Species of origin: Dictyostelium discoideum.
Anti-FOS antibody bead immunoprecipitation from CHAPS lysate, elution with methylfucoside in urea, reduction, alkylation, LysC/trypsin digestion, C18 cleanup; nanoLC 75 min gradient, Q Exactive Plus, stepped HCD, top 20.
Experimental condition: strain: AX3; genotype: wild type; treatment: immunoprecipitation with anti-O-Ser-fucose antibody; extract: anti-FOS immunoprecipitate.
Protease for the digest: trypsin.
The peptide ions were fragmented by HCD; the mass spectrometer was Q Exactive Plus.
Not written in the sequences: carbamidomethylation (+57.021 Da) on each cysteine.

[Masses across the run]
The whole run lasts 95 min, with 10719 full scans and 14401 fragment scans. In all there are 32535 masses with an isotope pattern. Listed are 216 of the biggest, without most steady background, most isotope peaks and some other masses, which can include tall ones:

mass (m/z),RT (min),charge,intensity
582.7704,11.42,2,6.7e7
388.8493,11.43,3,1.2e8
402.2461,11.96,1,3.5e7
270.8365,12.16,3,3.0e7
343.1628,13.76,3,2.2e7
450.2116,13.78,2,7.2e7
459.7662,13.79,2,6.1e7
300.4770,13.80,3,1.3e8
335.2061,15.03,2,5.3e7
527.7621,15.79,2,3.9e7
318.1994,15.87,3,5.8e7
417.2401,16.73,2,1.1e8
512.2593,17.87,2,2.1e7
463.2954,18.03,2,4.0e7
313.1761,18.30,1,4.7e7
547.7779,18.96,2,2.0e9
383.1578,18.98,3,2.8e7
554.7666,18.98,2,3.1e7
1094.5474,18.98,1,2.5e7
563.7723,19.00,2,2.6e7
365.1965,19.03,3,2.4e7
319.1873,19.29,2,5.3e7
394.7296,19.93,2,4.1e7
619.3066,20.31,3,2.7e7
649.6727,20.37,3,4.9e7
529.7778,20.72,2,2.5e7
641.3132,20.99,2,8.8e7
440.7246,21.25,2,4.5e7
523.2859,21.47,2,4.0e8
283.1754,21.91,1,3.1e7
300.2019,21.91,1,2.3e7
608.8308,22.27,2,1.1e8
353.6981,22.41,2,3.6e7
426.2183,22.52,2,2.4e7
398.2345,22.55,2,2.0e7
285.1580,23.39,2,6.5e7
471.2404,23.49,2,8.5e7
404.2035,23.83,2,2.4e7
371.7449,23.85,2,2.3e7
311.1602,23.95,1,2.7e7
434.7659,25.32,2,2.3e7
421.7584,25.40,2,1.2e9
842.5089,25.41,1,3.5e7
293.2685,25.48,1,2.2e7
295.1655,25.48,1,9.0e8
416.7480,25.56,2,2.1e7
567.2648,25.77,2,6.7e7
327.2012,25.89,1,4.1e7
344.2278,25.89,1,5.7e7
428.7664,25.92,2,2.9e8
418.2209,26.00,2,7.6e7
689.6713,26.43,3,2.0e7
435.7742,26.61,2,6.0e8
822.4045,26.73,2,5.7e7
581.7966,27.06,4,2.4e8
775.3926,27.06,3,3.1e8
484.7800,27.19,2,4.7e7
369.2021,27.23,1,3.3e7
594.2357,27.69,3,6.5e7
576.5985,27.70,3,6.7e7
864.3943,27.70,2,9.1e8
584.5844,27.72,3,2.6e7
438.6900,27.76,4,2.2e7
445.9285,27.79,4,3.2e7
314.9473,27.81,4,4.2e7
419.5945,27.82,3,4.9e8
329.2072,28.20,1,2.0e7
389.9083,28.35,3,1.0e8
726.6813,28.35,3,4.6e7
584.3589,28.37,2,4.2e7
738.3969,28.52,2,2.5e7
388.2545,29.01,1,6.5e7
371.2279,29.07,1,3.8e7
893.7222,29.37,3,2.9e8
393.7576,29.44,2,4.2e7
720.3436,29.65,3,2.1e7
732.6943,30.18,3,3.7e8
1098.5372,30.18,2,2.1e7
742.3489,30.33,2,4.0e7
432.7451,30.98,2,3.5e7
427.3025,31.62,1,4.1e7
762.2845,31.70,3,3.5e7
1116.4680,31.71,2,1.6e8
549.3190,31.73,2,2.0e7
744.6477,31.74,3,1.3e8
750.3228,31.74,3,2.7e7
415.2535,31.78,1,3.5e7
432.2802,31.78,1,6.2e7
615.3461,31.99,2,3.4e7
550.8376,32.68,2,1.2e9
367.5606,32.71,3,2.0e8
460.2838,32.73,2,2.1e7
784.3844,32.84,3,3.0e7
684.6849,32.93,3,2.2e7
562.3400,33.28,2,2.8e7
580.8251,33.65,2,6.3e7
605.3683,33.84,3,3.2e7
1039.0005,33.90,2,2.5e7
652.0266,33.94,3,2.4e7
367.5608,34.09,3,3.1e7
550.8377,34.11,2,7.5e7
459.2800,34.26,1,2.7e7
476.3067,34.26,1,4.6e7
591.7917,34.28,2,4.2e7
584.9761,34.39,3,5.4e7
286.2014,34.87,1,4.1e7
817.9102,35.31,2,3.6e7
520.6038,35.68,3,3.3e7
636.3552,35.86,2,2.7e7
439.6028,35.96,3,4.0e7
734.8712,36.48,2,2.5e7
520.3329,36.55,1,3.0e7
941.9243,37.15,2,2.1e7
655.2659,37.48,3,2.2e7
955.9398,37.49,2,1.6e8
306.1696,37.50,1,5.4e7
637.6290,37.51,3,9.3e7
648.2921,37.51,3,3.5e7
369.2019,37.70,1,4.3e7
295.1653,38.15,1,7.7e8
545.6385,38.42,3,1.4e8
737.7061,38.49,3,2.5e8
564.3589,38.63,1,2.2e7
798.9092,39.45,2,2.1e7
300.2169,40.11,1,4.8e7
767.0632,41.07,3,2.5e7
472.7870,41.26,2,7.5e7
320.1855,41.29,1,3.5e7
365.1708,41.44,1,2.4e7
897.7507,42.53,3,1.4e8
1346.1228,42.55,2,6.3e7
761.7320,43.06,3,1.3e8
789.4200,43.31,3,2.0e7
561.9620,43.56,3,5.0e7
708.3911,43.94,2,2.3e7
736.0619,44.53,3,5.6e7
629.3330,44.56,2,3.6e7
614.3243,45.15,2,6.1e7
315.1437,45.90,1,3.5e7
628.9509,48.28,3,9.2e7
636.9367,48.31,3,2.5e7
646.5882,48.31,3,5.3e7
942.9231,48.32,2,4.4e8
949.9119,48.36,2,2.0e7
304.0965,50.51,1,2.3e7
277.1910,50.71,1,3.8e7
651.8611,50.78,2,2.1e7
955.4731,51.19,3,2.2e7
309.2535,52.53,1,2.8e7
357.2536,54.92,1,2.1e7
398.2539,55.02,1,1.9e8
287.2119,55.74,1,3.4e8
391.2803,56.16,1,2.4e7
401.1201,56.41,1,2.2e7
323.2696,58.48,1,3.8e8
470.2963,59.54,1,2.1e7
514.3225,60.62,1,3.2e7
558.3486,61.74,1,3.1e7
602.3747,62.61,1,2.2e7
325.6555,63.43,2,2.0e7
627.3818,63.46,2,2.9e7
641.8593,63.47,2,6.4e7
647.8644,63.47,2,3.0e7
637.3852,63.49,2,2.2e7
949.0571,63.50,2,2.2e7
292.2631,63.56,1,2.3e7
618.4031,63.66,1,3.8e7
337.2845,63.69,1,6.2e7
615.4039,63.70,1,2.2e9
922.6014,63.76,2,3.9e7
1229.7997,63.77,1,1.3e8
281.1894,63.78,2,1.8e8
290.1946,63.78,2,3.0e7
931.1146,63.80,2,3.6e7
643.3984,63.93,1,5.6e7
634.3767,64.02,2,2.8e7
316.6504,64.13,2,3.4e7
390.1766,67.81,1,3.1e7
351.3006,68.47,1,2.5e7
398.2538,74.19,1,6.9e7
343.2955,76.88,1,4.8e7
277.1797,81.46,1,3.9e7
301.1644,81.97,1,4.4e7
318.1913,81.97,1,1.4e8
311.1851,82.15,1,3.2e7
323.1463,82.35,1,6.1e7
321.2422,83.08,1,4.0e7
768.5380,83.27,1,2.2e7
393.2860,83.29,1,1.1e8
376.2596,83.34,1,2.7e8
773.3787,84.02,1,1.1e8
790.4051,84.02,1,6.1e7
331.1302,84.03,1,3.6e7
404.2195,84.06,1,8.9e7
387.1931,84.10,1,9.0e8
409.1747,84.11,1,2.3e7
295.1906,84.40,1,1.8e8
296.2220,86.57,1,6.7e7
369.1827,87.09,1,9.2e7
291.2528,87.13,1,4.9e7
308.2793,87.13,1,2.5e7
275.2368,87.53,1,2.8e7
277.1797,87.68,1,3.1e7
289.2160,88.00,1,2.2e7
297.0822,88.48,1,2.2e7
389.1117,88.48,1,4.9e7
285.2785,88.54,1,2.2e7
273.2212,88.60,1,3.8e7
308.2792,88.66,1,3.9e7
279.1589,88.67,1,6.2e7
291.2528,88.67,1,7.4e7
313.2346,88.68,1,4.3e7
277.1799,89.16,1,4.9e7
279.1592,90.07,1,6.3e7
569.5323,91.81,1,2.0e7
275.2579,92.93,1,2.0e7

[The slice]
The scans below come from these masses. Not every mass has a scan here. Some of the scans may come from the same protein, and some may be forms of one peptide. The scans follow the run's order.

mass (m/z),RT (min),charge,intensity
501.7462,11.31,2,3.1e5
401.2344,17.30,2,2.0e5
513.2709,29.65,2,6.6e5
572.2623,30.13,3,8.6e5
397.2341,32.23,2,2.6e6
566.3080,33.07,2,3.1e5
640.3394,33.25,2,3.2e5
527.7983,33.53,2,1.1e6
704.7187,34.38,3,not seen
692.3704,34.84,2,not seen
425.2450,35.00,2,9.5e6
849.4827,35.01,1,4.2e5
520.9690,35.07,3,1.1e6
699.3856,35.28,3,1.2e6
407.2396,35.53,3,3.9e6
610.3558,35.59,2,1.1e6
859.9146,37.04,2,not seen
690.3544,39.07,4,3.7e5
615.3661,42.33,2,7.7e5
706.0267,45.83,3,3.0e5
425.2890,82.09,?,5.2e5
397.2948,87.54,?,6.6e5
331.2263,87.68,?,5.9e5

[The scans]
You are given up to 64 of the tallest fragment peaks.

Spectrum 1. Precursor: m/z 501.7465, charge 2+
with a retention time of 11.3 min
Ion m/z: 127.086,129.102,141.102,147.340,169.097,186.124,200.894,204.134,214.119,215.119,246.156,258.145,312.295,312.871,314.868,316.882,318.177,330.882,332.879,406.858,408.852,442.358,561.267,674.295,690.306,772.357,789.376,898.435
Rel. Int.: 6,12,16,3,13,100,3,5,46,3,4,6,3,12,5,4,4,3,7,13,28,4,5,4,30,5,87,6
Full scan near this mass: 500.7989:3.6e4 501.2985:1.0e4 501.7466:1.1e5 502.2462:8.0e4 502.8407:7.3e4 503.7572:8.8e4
Assignments:
129.102,y1-H2O+
186.124,a2+
204.134,y2+
214.119,b2+
215.119,b2+ M+1
318.177,y3+
561.267,y5+
690.306,y6+
789.376,y7+
Candidate: NVVENENGK, probability 0.99
Protein: Polyadenylate-binding protein 1-A (pabpc1A, Q54BM2)

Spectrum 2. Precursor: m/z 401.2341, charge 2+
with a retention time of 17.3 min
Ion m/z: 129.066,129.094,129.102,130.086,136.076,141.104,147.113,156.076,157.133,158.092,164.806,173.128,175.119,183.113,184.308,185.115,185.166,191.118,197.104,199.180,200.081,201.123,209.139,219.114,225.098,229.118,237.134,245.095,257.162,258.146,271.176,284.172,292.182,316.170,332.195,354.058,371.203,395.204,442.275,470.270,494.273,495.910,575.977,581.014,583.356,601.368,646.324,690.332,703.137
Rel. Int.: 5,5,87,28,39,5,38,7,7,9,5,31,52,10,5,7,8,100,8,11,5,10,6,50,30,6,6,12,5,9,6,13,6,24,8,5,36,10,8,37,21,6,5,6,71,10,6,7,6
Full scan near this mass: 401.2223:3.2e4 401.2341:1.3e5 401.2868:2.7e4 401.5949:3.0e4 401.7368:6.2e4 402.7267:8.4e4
Assignments:
129.102,y1-H2O+
130.086,y1-NH3+
147.113,y1+
191.118,a2+
197.104,int(SH-CO)
219.114,b2+
225.098,int(SH)
284.172,y2+
292.182,y5++
332.195,b3+
371.203,y3+
470.270,y4+
583.356,y5+
Candidate: AFLVSHK, probability 0.85
Protein: Protein phosphatase 2C-related protein (DDB_G0285649, Q54MU8)

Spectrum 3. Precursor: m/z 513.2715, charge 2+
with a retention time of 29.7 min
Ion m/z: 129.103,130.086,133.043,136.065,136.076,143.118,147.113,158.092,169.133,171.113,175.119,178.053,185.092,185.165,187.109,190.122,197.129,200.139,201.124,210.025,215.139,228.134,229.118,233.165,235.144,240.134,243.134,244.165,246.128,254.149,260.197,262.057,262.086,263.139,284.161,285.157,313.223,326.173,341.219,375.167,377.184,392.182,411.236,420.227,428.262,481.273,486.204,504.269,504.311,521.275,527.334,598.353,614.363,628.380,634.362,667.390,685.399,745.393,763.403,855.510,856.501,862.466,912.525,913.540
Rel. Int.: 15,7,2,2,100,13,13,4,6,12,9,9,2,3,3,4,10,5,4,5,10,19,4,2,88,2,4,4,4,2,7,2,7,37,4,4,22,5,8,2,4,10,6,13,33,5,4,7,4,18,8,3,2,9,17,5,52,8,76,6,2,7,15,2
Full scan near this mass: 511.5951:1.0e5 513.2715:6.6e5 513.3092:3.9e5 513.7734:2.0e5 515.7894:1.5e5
Assignments:
129.103,y1-H2O+
130.086,y1-NH3+
133.043,imm. C(cam)
136.076,imm. Y
147.113,y1+
197.129,int(IT-H2O)
201.124,int(VE-CO)
215.139,int(IT)
229.118,int(VE)
235.144,a2+
243.134,int(EI)
260.197,y2+
262.086,int(TC)
263.139,b2+
375.167,int(ITC)
392.182,b3+
420.227,y3+
504.269,parent-H2O++
521.275,y4+
634.362,y5+
745.393,y6-H2O+
763.403,y6+
862.466,y7+
Candidate: YVEITCLK, probability 0.99
Protein: Calcium-transporting ATPase (DDB_G0284605, Q54PE8)

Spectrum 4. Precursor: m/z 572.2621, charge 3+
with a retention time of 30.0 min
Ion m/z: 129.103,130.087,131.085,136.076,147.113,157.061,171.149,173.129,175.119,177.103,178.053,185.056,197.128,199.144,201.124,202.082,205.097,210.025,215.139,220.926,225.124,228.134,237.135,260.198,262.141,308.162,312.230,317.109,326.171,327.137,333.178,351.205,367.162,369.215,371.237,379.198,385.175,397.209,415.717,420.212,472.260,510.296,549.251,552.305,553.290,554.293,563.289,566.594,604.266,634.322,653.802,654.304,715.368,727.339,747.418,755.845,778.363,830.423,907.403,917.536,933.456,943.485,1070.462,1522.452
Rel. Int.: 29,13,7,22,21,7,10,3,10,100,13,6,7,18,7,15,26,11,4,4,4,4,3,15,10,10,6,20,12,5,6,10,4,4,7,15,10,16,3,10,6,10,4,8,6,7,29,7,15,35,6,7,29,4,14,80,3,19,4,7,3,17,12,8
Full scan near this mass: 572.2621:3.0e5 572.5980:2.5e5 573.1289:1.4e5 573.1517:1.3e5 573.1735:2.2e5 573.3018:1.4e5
Assignments:
129.103,y1-H2O+
130.087,y1-NH3+
136.076,imm. Y
147.113,y1+
177.103,a2+
205.097,b2+
237.135,int(VH)
262.141,y2+
333.178,y3+
420.212,y4+
549.251,y5+
566.594,parent-NH3+++
604.266,y10++
653.802,y11++
654.304,y11++ M+1
727.339,y12++
755.845,y13++
778.363,y7+
907.403,y8+
1070.462,y9+
Candidate: GFGFVHYETQESADK, probability 0.99
Protein: Polyadenylate-binding protein 1-A (pabpc1A, Q54BM2)
Looks chimeric with: SNDIYYEIK [z=2] - b2+ 202.082, y2+ 260.198, b3+ 317.109, y4+ 552.305, y5+ 715.368, y7+ 943.485

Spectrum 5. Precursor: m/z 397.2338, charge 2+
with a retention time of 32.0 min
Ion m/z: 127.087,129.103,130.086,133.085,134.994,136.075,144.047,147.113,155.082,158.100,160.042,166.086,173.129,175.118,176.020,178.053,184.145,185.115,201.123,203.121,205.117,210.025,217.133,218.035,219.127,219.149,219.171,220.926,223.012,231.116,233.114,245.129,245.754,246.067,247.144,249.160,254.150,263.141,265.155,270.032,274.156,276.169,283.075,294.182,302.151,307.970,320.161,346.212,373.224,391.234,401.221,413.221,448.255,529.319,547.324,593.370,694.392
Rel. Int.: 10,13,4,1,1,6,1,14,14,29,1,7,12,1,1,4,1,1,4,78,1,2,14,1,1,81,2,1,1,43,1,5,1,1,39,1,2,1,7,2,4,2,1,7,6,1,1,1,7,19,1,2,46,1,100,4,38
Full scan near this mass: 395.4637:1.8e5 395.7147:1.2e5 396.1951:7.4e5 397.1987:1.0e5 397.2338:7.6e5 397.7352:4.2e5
Assignments:
127.087,int(GP-CO)
129.103,y1-H2O+
130.086,y1-NH3+
147.113,y1+
155.082,int(GP)
217.133,int(PF-CO)
219.149,a2+
245.129,int(PF)
247.144,b2+
254.150,int(VGP)
276.169,y2-H2O+
294.182,y2+
302.151,int(GPF)
346.212,b3+
373.224,y3-H2O+
391.234,y3+
401.221,int(FVGP)
448.255,y4+
547.324,y5+
694.392,y6+
Candidate: VFVGPFK, probability 0.99
Protein: Polyadenylate-binding protein 1-A (pabpc1A, Q54BM2)

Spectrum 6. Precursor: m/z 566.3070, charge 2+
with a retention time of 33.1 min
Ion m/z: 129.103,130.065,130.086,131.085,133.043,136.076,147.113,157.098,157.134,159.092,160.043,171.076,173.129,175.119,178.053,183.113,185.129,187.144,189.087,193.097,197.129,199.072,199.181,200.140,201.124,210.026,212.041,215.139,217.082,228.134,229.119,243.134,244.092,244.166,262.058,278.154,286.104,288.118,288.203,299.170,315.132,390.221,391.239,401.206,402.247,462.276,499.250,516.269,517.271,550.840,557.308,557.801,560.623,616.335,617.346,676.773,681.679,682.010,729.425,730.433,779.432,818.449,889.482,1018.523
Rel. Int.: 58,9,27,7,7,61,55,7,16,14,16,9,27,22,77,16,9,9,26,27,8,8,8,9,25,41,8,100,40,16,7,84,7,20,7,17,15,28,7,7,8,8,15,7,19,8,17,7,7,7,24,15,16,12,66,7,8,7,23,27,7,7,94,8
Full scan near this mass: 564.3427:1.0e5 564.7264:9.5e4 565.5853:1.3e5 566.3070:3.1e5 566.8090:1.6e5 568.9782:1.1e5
Assignments:
129.103,y1-H2O+
130.086,y1-NH3+
147.113,y1+
215.139,a2+
243.134,b2+
278.154,y2+
299.170,int(NLA)
315.132,int(AEN)
391.239,y3+
462.276,y4+
557.308,parent-H2O++
557.801,parent-NH3++
818.449,y7+
889.482,y8+
1018.523,y9+
Candidate: LEAENLAIMK, probability 0.99
Protein: Cortexillin-1 (ctxA, Q54HG2)

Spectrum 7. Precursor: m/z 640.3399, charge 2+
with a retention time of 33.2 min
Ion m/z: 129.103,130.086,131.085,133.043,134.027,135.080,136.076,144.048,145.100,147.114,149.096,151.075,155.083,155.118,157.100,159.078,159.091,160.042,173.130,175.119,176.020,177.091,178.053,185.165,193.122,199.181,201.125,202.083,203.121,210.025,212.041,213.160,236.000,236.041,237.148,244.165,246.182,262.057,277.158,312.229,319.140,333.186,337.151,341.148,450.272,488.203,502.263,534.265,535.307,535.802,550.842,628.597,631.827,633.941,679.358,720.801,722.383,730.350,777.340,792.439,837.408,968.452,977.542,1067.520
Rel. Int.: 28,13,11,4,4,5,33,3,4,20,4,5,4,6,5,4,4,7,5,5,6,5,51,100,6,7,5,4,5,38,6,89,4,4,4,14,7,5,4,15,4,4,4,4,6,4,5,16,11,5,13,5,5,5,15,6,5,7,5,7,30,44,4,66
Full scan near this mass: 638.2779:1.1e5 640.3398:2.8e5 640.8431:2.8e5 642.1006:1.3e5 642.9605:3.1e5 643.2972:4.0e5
Assignments:
129.103,y1-H2O+
130.086,y1-NH3+
147.114,y1+
159.078,int(GT)
185.165,a2+
213.160,b2+
246.182,y2+
312.229,b3+
450.272,y4+
534.265,y10++
631.827,parent-NH3++
722.383,y7+
837.408,y8+
968.452,y9+
1067.520,y10+
Candidate: VIVMDNGTGFVK, probability 0.99
Protein: Actin-related protein 2 (arpB, O96621)

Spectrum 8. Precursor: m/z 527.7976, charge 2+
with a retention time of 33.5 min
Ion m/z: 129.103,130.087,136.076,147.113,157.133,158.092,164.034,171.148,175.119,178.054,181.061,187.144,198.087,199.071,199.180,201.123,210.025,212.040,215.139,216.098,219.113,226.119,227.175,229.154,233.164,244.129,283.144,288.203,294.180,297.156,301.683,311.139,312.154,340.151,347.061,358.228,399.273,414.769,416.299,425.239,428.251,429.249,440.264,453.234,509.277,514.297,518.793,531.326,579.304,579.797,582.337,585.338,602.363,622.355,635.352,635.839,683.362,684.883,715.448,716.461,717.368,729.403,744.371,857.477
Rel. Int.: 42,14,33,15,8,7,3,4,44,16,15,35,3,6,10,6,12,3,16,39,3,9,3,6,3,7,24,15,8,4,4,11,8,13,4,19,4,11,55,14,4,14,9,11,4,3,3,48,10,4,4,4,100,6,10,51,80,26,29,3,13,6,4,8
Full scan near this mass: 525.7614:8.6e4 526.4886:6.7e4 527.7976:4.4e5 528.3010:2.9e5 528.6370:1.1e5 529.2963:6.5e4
Assignments:
158.092,y1-NH3+
175.119,y1+
199.071,a2+
288.203,y2+
301.683,y5++
312.154,a3+
340.151,b3+
358.228,y6++
399.273,y3-NH3+
414.769,y7++
416.299,y3+
425.239,a4+
428.251,int(LADK)
453.234,b4+
514.297,y4-NH3+
518.793,parent-H2O++
531.326,y4+
585.338,y5-NH3+
602.363,y5+
715.448,y6+
Candidate: [-17.0265]-QDLLADKIR, probability 0.99
Protein: Polyadenylate-binding protein 1-A (pabpc1A, Q54BM2)

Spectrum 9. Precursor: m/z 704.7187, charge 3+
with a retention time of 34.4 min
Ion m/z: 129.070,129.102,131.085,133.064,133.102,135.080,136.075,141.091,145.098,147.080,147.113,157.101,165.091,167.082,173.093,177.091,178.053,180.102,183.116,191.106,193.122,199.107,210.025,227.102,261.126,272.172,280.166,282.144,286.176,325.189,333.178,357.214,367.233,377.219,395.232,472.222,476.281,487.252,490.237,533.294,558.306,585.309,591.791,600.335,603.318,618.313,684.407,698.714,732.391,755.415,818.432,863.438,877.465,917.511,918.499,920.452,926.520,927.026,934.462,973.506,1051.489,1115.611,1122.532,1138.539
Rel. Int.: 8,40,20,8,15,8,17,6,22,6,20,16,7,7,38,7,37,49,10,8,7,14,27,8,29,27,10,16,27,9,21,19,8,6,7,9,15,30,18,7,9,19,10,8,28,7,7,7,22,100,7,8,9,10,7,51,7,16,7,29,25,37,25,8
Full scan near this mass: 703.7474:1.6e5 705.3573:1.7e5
Assignments:
129.102,y1-H2O+
147.113,y1+
261.126,b2+
282.144,int(PPS)
325.189,b3-CH4SO+
395.232,int(LPPS)
472.222,b4-H2O+
476.281,y4+
490.237,b4+
558.306,y10++
585.309,b5-H2O+
603.318,b5+
698.714,parent-H2O+++
755.415,y14++
818.432,y7+
917.511,y8+
926.520,y17++
1115.611,y10+
Candidate: LM[+15.9949]QTLPPSIPTVQVDSNKK, probability 0.90
Protein: Large ribosomal subunit protein eL38 (rpl38, Q55GJ7)

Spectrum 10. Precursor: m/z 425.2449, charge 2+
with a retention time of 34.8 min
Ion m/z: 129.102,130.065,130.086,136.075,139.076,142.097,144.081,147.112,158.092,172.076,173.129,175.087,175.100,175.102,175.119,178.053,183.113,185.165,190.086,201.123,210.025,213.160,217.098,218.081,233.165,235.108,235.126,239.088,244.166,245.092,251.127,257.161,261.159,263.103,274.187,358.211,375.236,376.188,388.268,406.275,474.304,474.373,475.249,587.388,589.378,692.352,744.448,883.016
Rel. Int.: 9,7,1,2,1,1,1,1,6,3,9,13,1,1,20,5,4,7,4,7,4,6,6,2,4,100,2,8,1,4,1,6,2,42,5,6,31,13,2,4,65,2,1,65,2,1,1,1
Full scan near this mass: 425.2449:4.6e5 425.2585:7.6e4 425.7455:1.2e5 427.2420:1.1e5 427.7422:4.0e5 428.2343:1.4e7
Assignments:
158.092,y1-NH3+
173.129,int(VT-CO)
175.119,y1+
183.113,int(VT-H2O)
185.165,int(LV-CO)
201.123,int(VT)
213.160,int(LV)
233.165,int(FL-CO)
235.108,a2+
245.092,b2-H2O+
257.161,y2-NH3+
261.159,int(FL)
263.103,b2+
274.187,y2+
358.211,y3-NH3+
375.236,y3+
376.188,b3+
474.304,y4+
587.388,y5+
Candidate: DFLVTVR, probability 0.99
Protein: Large ribosomal subunit protein eL38 (rpl38, Q55GJ7)

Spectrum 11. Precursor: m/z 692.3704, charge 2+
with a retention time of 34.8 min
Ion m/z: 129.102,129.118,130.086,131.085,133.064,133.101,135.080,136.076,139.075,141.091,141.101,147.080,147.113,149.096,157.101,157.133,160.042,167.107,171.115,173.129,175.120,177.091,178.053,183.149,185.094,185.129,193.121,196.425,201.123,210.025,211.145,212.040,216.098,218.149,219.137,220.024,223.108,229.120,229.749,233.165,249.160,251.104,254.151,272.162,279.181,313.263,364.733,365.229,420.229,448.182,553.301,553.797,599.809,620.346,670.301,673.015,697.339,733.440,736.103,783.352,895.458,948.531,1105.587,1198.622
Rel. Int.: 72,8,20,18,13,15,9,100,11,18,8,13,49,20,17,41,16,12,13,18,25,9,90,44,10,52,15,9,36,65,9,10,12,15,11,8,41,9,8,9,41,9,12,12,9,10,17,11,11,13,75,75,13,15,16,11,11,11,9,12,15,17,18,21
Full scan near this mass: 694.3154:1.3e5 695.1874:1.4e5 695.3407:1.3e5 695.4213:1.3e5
Assignments:
129.102,y1-H2O+
130.086,y1-NH3+
136.076,imm. Y
147.113,y1+
157.133,a2+
185.129,b2+
201.123,y2-NH3+
218.149,y2+
254.151,b3-H2O+
272.162,b3+
420.229,y4+
599.809,y11++
620.346,y6+
733.440,y7+
948.531,y9+
1198.622,y11+
Candidate: IASYSQLTVAMAK via the M+1 peak, probability 0.99
Protein: Probable enoyl-CoA hydratase, mitochondrial (echs1, Q1ZXF1)

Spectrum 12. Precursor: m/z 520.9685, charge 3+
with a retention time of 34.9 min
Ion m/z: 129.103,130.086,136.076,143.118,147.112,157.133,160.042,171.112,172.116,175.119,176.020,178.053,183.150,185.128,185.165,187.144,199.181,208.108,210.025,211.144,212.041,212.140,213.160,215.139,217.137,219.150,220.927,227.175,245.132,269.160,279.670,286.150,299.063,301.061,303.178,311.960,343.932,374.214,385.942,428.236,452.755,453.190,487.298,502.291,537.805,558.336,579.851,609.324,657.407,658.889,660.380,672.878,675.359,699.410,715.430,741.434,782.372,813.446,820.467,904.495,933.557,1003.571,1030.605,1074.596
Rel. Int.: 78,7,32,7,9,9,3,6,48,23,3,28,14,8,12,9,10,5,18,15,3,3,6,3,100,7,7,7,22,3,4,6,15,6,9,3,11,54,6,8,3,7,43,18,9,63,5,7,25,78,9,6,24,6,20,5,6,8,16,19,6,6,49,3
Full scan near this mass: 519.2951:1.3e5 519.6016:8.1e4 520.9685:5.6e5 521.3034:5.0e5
Assignments:
136.076,imm. Y
143.118,int(IG-CO)
157.133,int(AL-CO)
171.112,int(IG)
175.119,y1+
183.150,int(PL-CO)
185.128,int(AL)
211.144,int(PL)
217.137,a2+
245.132,b2+
279.670,y5++
286.150,y2-NH3+
303.178,y2+
374.214,y3+
452.755,b8++
487.298,y4+
502.291,b9++
537.805,b10++
558.336,y5+
579.851,y10++
657.407,y6+
658.889,y12++
715.430,y13++
741.434,b7+
820.467,y7+
904.495,b8+
933.557,y8+
1003.571,b9+
1030.605,y9+
1074.596,b10+
Candidate: MIGTKPLYVALAQR, probability 0.99
Protein: Polyadenylate-binding protein 1-A (pabpc1A, Q54BM2)

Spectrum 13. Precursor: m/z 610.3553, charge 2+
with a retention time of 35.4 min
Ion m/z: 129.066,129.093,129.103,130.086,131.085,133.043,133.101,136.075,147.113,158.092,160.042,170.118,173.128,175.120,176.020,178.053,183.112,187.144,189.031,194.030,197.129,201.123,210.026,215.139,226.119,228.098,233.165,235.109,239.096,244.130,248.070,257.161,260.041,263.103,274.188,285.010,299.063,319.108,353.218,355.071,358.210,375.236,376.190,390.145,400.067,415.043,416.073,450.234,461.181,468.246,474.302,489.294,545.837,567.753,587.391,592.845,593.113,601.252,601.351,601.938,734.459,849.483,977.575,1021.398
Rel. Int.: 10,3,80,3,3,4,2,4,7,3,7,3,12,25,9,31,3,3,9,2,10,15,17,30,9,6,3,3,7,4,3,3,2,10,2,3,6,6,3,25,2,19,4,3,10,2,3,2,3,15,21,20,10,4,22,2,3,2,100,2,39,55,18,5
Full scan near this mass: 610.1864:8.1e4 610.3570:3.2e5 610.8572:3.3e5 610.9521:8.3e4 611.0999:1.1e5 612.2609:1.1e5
Relative to scan 10, the neutral mass is about 370.22 Da heavier. Recurring here: scan 10's y1+, y2+, y3+, y4+ and y5+.
Assignments:
158.092,y1-NH3+
173.128,int(VT-CO)
175.120,y1+
183.112,int(VT-H2O)
201.123,int(VT)
215.139,a2+
235.109,int(DF-CO)
244.130,int(KD)
257.161,y2-NH3+
263.103,int(DF)
274.188,y2+
353.218,b3-H2O+
358.210,y3-NH3+
375.236,y3+
376.190,int(DFL)
468.246,b4-H2O+
474.302,y4+
489.294,y8++
545.837,y9++
587.391,y5+
601.351,parent-H2O++
734.459,y6+
849.483,y7+
977.575,y8+
Candidate: EIKDFLVTVR, probability 0.99
Protein: Large ribosomal subunit protein eL38 (rpl38, Q55GJ7)

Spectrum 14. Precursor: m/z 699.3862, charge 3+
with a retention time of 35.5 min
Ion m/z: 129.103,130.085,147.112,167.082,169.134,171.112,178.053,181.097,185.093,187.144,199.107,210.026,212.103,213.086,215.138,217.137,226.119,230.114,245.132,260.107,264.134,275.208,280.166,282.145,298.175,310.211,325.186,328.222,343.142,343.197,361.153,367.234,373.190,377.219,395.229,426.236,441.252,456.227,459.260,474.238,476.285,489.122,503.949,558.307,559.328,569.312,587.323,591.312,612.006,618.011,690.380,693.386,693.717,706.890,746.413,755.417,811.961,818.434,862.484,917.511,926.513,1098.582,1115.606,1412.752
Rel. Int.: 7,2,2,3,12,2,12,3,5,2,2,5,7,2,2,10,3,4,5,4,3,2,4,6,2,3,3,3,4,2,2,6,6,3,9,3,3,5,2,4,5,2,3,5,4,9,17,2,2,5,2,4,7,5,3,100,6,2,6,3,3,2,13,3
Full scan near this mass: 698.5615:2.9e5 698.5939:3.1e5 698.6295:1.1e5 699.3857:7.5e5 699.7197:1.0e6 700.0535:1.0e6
Relative to scan 9, the neutral mass is about 16.00 Da lighter. Recurring here: that scan's y1+, y4+, y7+, y8+, y10+, y10++, y14++ and y17++. Shifted by that mass: scan 9's b2+ to 245.132, b4+ to 474.238, b5+ to 587.323.
Assignments:
129.103,y1-H2O+
130.085,y1-NH3+
147.112,y1+
167.082,int(PS-H2O)
171.112,int(PT-CO)
181.097,int(PT-H2O)
185.093,int(PS)
187.144,int(TL-CO)
199.107,int(PT)
212.103,int(QT-H2O)
215.138,int(TL)
217.137,a2+
230.114,int(QT)
245.132,b2+
260.107,int(MQ)
264.134,int(PPS-H2O)
275.208,y2+
280.166,int(PSI-H2O)
282.145,int(PPS)
298.175,int(PSI)
325.186,int(QTL-H2O)
343.142,int(MQT-H2O)
343.197,int(QTL)
361.153,int(MQT)
373.190,b3+
395.229,int(LPPS)
426.236,int(PTVQ)
456.227,b4-H2O+
459.260,y8++
474.238,b4+
476.285,y4+
558.307,y10++
559.328,a5+
569.312,b5-H2O+
587.323,b5+
591.312,y5+
618.011,y17+++
690.380,y6+
693.386,parent-H2O+++
693.717,parent-NH3+++
706.890,y13++
746.413,y14-H2O++
755.417,y14++
811.961,y15++
818.434,y7+
862.484,y16++
917.511,y8+
926.513,y17++
1098.582,y10-NH3+
1115.606,y10+
Candidate: LMQTLPPSIPTVQVDSNKK, probability 0.99
Protein: Large ribosomal subunit protein eL38 (rpl38, Q55GJ7)

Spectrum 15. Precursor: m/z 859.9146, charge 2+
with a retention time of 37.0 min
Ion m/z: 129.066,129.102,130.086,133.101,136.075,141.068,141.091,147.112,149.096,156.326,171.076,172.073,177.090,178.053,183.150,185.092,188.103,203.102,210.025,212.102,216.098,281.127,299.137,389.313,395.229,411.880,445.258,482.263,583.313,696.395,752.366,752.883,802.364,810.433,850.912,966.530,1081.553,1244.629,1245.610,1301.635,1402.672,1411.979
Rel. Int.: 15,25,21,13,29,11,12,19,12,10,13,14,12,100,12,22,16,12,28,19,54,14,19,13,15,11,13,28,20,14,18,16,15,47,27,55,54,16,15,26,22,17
Assignments:
129.102,y1-H2O+
130.086,y1-NH3+
136.075,imm. Y
147.112,y1+
185.092,int(TT-H2O)
188.103,a2+
203.102,int(TT)
216.098,b2+
299.137,b3-H2O+
395.229,y3+
482.263,y4+
583.313,y5+
696.395,y6+
752.366,y14++
810.433,y7+
850.912,parent-H2O++
966.530,y9+
1081.553,y10+
1244.629,y11+
1301.635,y12+
1402.672,y13+
Candidate: NTTTGYDGVNITSFTK, probability 0.99
Protein: Cortexillin-1 (ctxA, Q54HG2)

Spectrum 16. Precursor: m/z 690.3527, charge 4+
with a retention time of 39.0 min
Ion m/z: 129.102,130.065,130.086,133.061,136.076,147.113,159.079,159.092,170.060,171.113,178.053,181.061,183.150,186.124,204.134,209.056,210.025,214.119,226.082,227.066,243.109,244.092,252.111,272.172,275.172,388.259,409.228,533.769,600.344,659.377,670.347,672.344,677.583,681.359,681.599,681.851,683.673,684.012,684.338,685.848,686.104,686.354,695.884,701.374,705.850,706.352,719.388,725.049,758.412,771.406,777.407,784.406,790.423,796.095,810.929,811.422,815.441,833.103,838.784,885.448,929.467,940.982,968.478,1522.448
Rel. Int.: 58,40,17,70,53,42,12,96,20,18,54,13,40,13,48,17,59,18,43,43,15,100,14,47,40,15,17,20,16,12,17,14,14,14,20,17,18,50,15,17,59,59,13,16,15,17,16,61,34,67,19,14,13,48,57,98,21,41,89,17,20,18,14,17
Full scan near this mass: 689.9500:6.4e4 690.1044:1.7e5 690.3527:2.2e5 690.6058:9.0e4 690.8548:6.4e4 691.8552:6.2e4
Assignments:
129.102,y1-H2O+
130.086,y1-NH3+
136.076,imm. Y
147.113,y1+
186.124,y2-H2O+
204.134,y2+
226.082,b2-H2O+
227.066,b2-NH3+
244.092,b2+
275.172,y3+
388.259,y4+
533.769,y10++
600.344,y6+
685.848,parent-NH3++++
686.104,parent-NH3++++ M+1
686.354,parent-NH3++++ M+2
701.374,y19+++
725.049,y20+++
796.095,y22+++
815.441,y8+
838.784,y23+++
929.467,y9+
Candidate: DQQNVALGEHLYPLIHNSQPDLAGK via the M+1 peak, probability 0.75; else DQQN[+0.9840]VALGEHLYPLIHNSQPDLAGK, probability 0.20
Protein: Polyadenylate-binding protein 1-A (pabpc1A, Q54BM2)

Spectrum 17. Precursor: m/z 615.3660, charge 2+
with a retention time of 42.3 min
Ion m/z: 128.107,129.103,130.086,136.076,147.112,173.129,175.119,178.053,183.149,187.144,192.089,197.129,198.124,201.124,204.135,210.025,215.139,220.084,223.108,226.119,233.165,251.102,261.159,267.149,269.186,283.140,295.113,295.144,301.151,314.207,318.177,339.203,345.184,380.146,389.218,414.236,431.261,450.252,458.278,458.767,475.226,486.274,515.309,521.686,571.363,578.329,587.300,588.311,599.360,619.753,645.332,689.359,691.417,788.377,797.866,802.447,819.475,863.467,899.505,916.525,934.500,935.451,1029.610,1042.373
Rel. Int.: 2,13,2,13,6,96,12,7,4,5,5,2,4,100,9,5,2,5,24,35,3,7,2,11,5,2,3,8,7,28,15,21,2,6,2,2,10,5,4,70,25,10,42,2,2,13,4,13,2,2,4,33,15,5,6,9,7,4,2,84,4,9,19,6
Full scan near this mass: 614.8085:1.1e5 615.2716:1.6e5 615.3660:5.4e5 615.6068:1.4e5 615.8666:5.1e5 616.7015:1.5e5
Assignments:
129.103,y1-H2O+
130.086,y1-NH3+
147.112,y1+
173.129,a2+
198.124,int(PQ-CO)
201.124,b2+
204.135,y2+
226.119,int(PQ)
233.165,int(LF-CO)
261.159,int(LF)
301.151,y3-NH3+
314.207,b3+
318.177,y3+
339.203,int(LPQ)
389.218,int(QLF)
414.236,y4-NH3+
431.261,y4+
450.252,y8-NH3++
458.767,y8++
486.274,int(PQLF)
515.309,y9++
578.329,y5+
599.360,int(PQLFI)
691.417,y6+
802.447,y7-NH3+
819.475,y7+
899.505,y8-NH3+
916.525,y8+
1029.610,y9+
Candidate: TVLPQLFINGK, probability 0.99
Protein: Thioredoxin domain-containing protein (DDB_G0279011, Q54XE7)

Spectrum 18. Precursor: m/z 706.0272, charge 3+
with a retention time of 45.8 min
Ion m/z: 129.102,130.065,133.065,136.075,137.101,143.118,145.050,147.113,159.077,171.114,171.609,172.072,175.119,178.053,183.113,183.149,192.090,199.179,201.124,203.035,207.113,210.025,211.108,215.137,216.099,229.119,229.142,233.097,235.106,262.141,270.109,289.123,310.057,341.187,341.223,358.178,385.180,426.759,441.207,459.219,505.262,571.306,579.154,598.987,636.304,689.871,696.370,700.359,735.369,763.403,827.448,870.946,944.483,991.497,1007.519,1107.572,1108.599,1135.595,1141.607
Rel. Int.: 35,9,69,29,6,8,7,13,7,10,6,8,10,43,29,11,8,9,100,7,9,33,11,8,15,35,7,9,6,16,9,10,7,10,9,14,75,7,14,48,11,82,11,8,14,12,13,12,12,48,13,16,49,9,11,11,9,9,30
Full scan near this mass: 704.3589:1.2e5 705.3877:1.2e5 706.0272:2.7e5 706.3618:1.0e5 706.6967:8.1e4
Assignments:
129.102,y1-H2O+
147.113,y1+
201.124,a2+
211.108,b2-H2O+
229.119,b2+
262.141,y2+
358.178,b3-H2O+
505.262,y4+
636.304,y5+
689.871,y13++
700.359,parent-NH3+++
735.369,y6+
763.403,y14++
870.946,y16++
944.483,y17++
991.497,b9-H2O+
1107.572,y10+
Candidate: EVFSQFGTITSAIVMKDDK, probability 0.99
Protein: Polyadenylate-binding protein 1-A (pabpc1A, Q54BM2)

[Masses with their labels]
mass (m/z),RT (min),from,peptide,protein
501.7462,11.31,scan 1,NVVENENGK,pabpc1A
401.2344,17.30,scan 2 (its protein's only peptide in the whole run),AFLVSHK,Protein phosphatase 2C-related protein (Q54MU8) (rests on one peptide)
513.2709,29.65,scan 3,YVEITCLK,Calcium-transporting ATPase (Q54PE8)
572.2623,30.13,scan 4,GFGFVHYETQESADK,pabpc1A
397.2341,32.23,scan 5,VFVGPFK,pabpc1A
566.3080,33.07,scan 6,LEAENLAIMK,ctxA
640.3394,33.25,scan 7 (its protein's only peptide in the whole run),VIVMDNGTGFVK,arpB (rests on one peptide)
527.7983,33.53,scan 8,[-17.0265]-QDLLADKIR,pabpc1A
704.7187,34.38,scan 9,LM[+15.9949]QTLPPSIPTVQVDSNKK,rpl38
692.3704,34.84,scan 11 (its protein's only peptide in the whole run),IASYSQLTVAMAK via the M+1 peak,echs1 (rests on one peptide)
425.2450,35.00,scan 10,DFLVTVR,rpl38
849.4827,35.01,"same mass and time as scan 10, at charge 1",DFLVTVR,rpl38
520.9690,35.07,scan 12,MIGTKPLYVALAQR,pabpc1A
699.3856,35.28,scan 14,LMQTLPPSIPTVQVDSNKK,rpl38
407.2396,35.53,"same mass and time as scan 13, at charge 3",EIKDFLVTVR,rpl38
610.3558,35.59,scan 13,EIKDFLVTVR,rpl38
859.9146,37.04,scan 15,NTTTGYDGVNITSFTK,ctxA
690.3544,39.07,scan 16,DQQNVALGEHLYPLIHNSQPDLAGK via the M+1 peak (uncertain),pabpc1A
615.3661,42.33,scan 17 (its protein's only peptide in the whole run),TVLPQLFINGK,Thioredoxin domain-containing protein (Q54XE7) (rests on one peptide)
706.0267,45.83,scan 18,EVFSQFGTITSAIVMKDDK,pabpc1A
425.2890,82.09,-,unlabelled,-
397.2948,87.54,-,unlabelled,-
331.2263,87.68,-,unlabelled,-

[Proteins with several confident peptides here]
- Scans 1, 4, 5, 8, 12, 16 and 18: 7 peptides of Polyadenylate-binding protein 1-A (pabpc1A, Q54BM2). These scans cover residues 139-153, 168-174, 243-251, 302-320, 349-362, 503-527 and 548-556 of its 565 residues.
- Scans 6 and 15: 2 peptides of Cortexillin-1 (ctxA, Q54HG2). These scans cover residues 136-151 and 414-423 of its 444 residues.
- Scans 9, 10, 13 and 14: 3 peptides of Large ribosomal subunit protein eL38 (rpl38, Q55GJ7). These scans cover residues 7-16 and 57-75 of its 75 residues.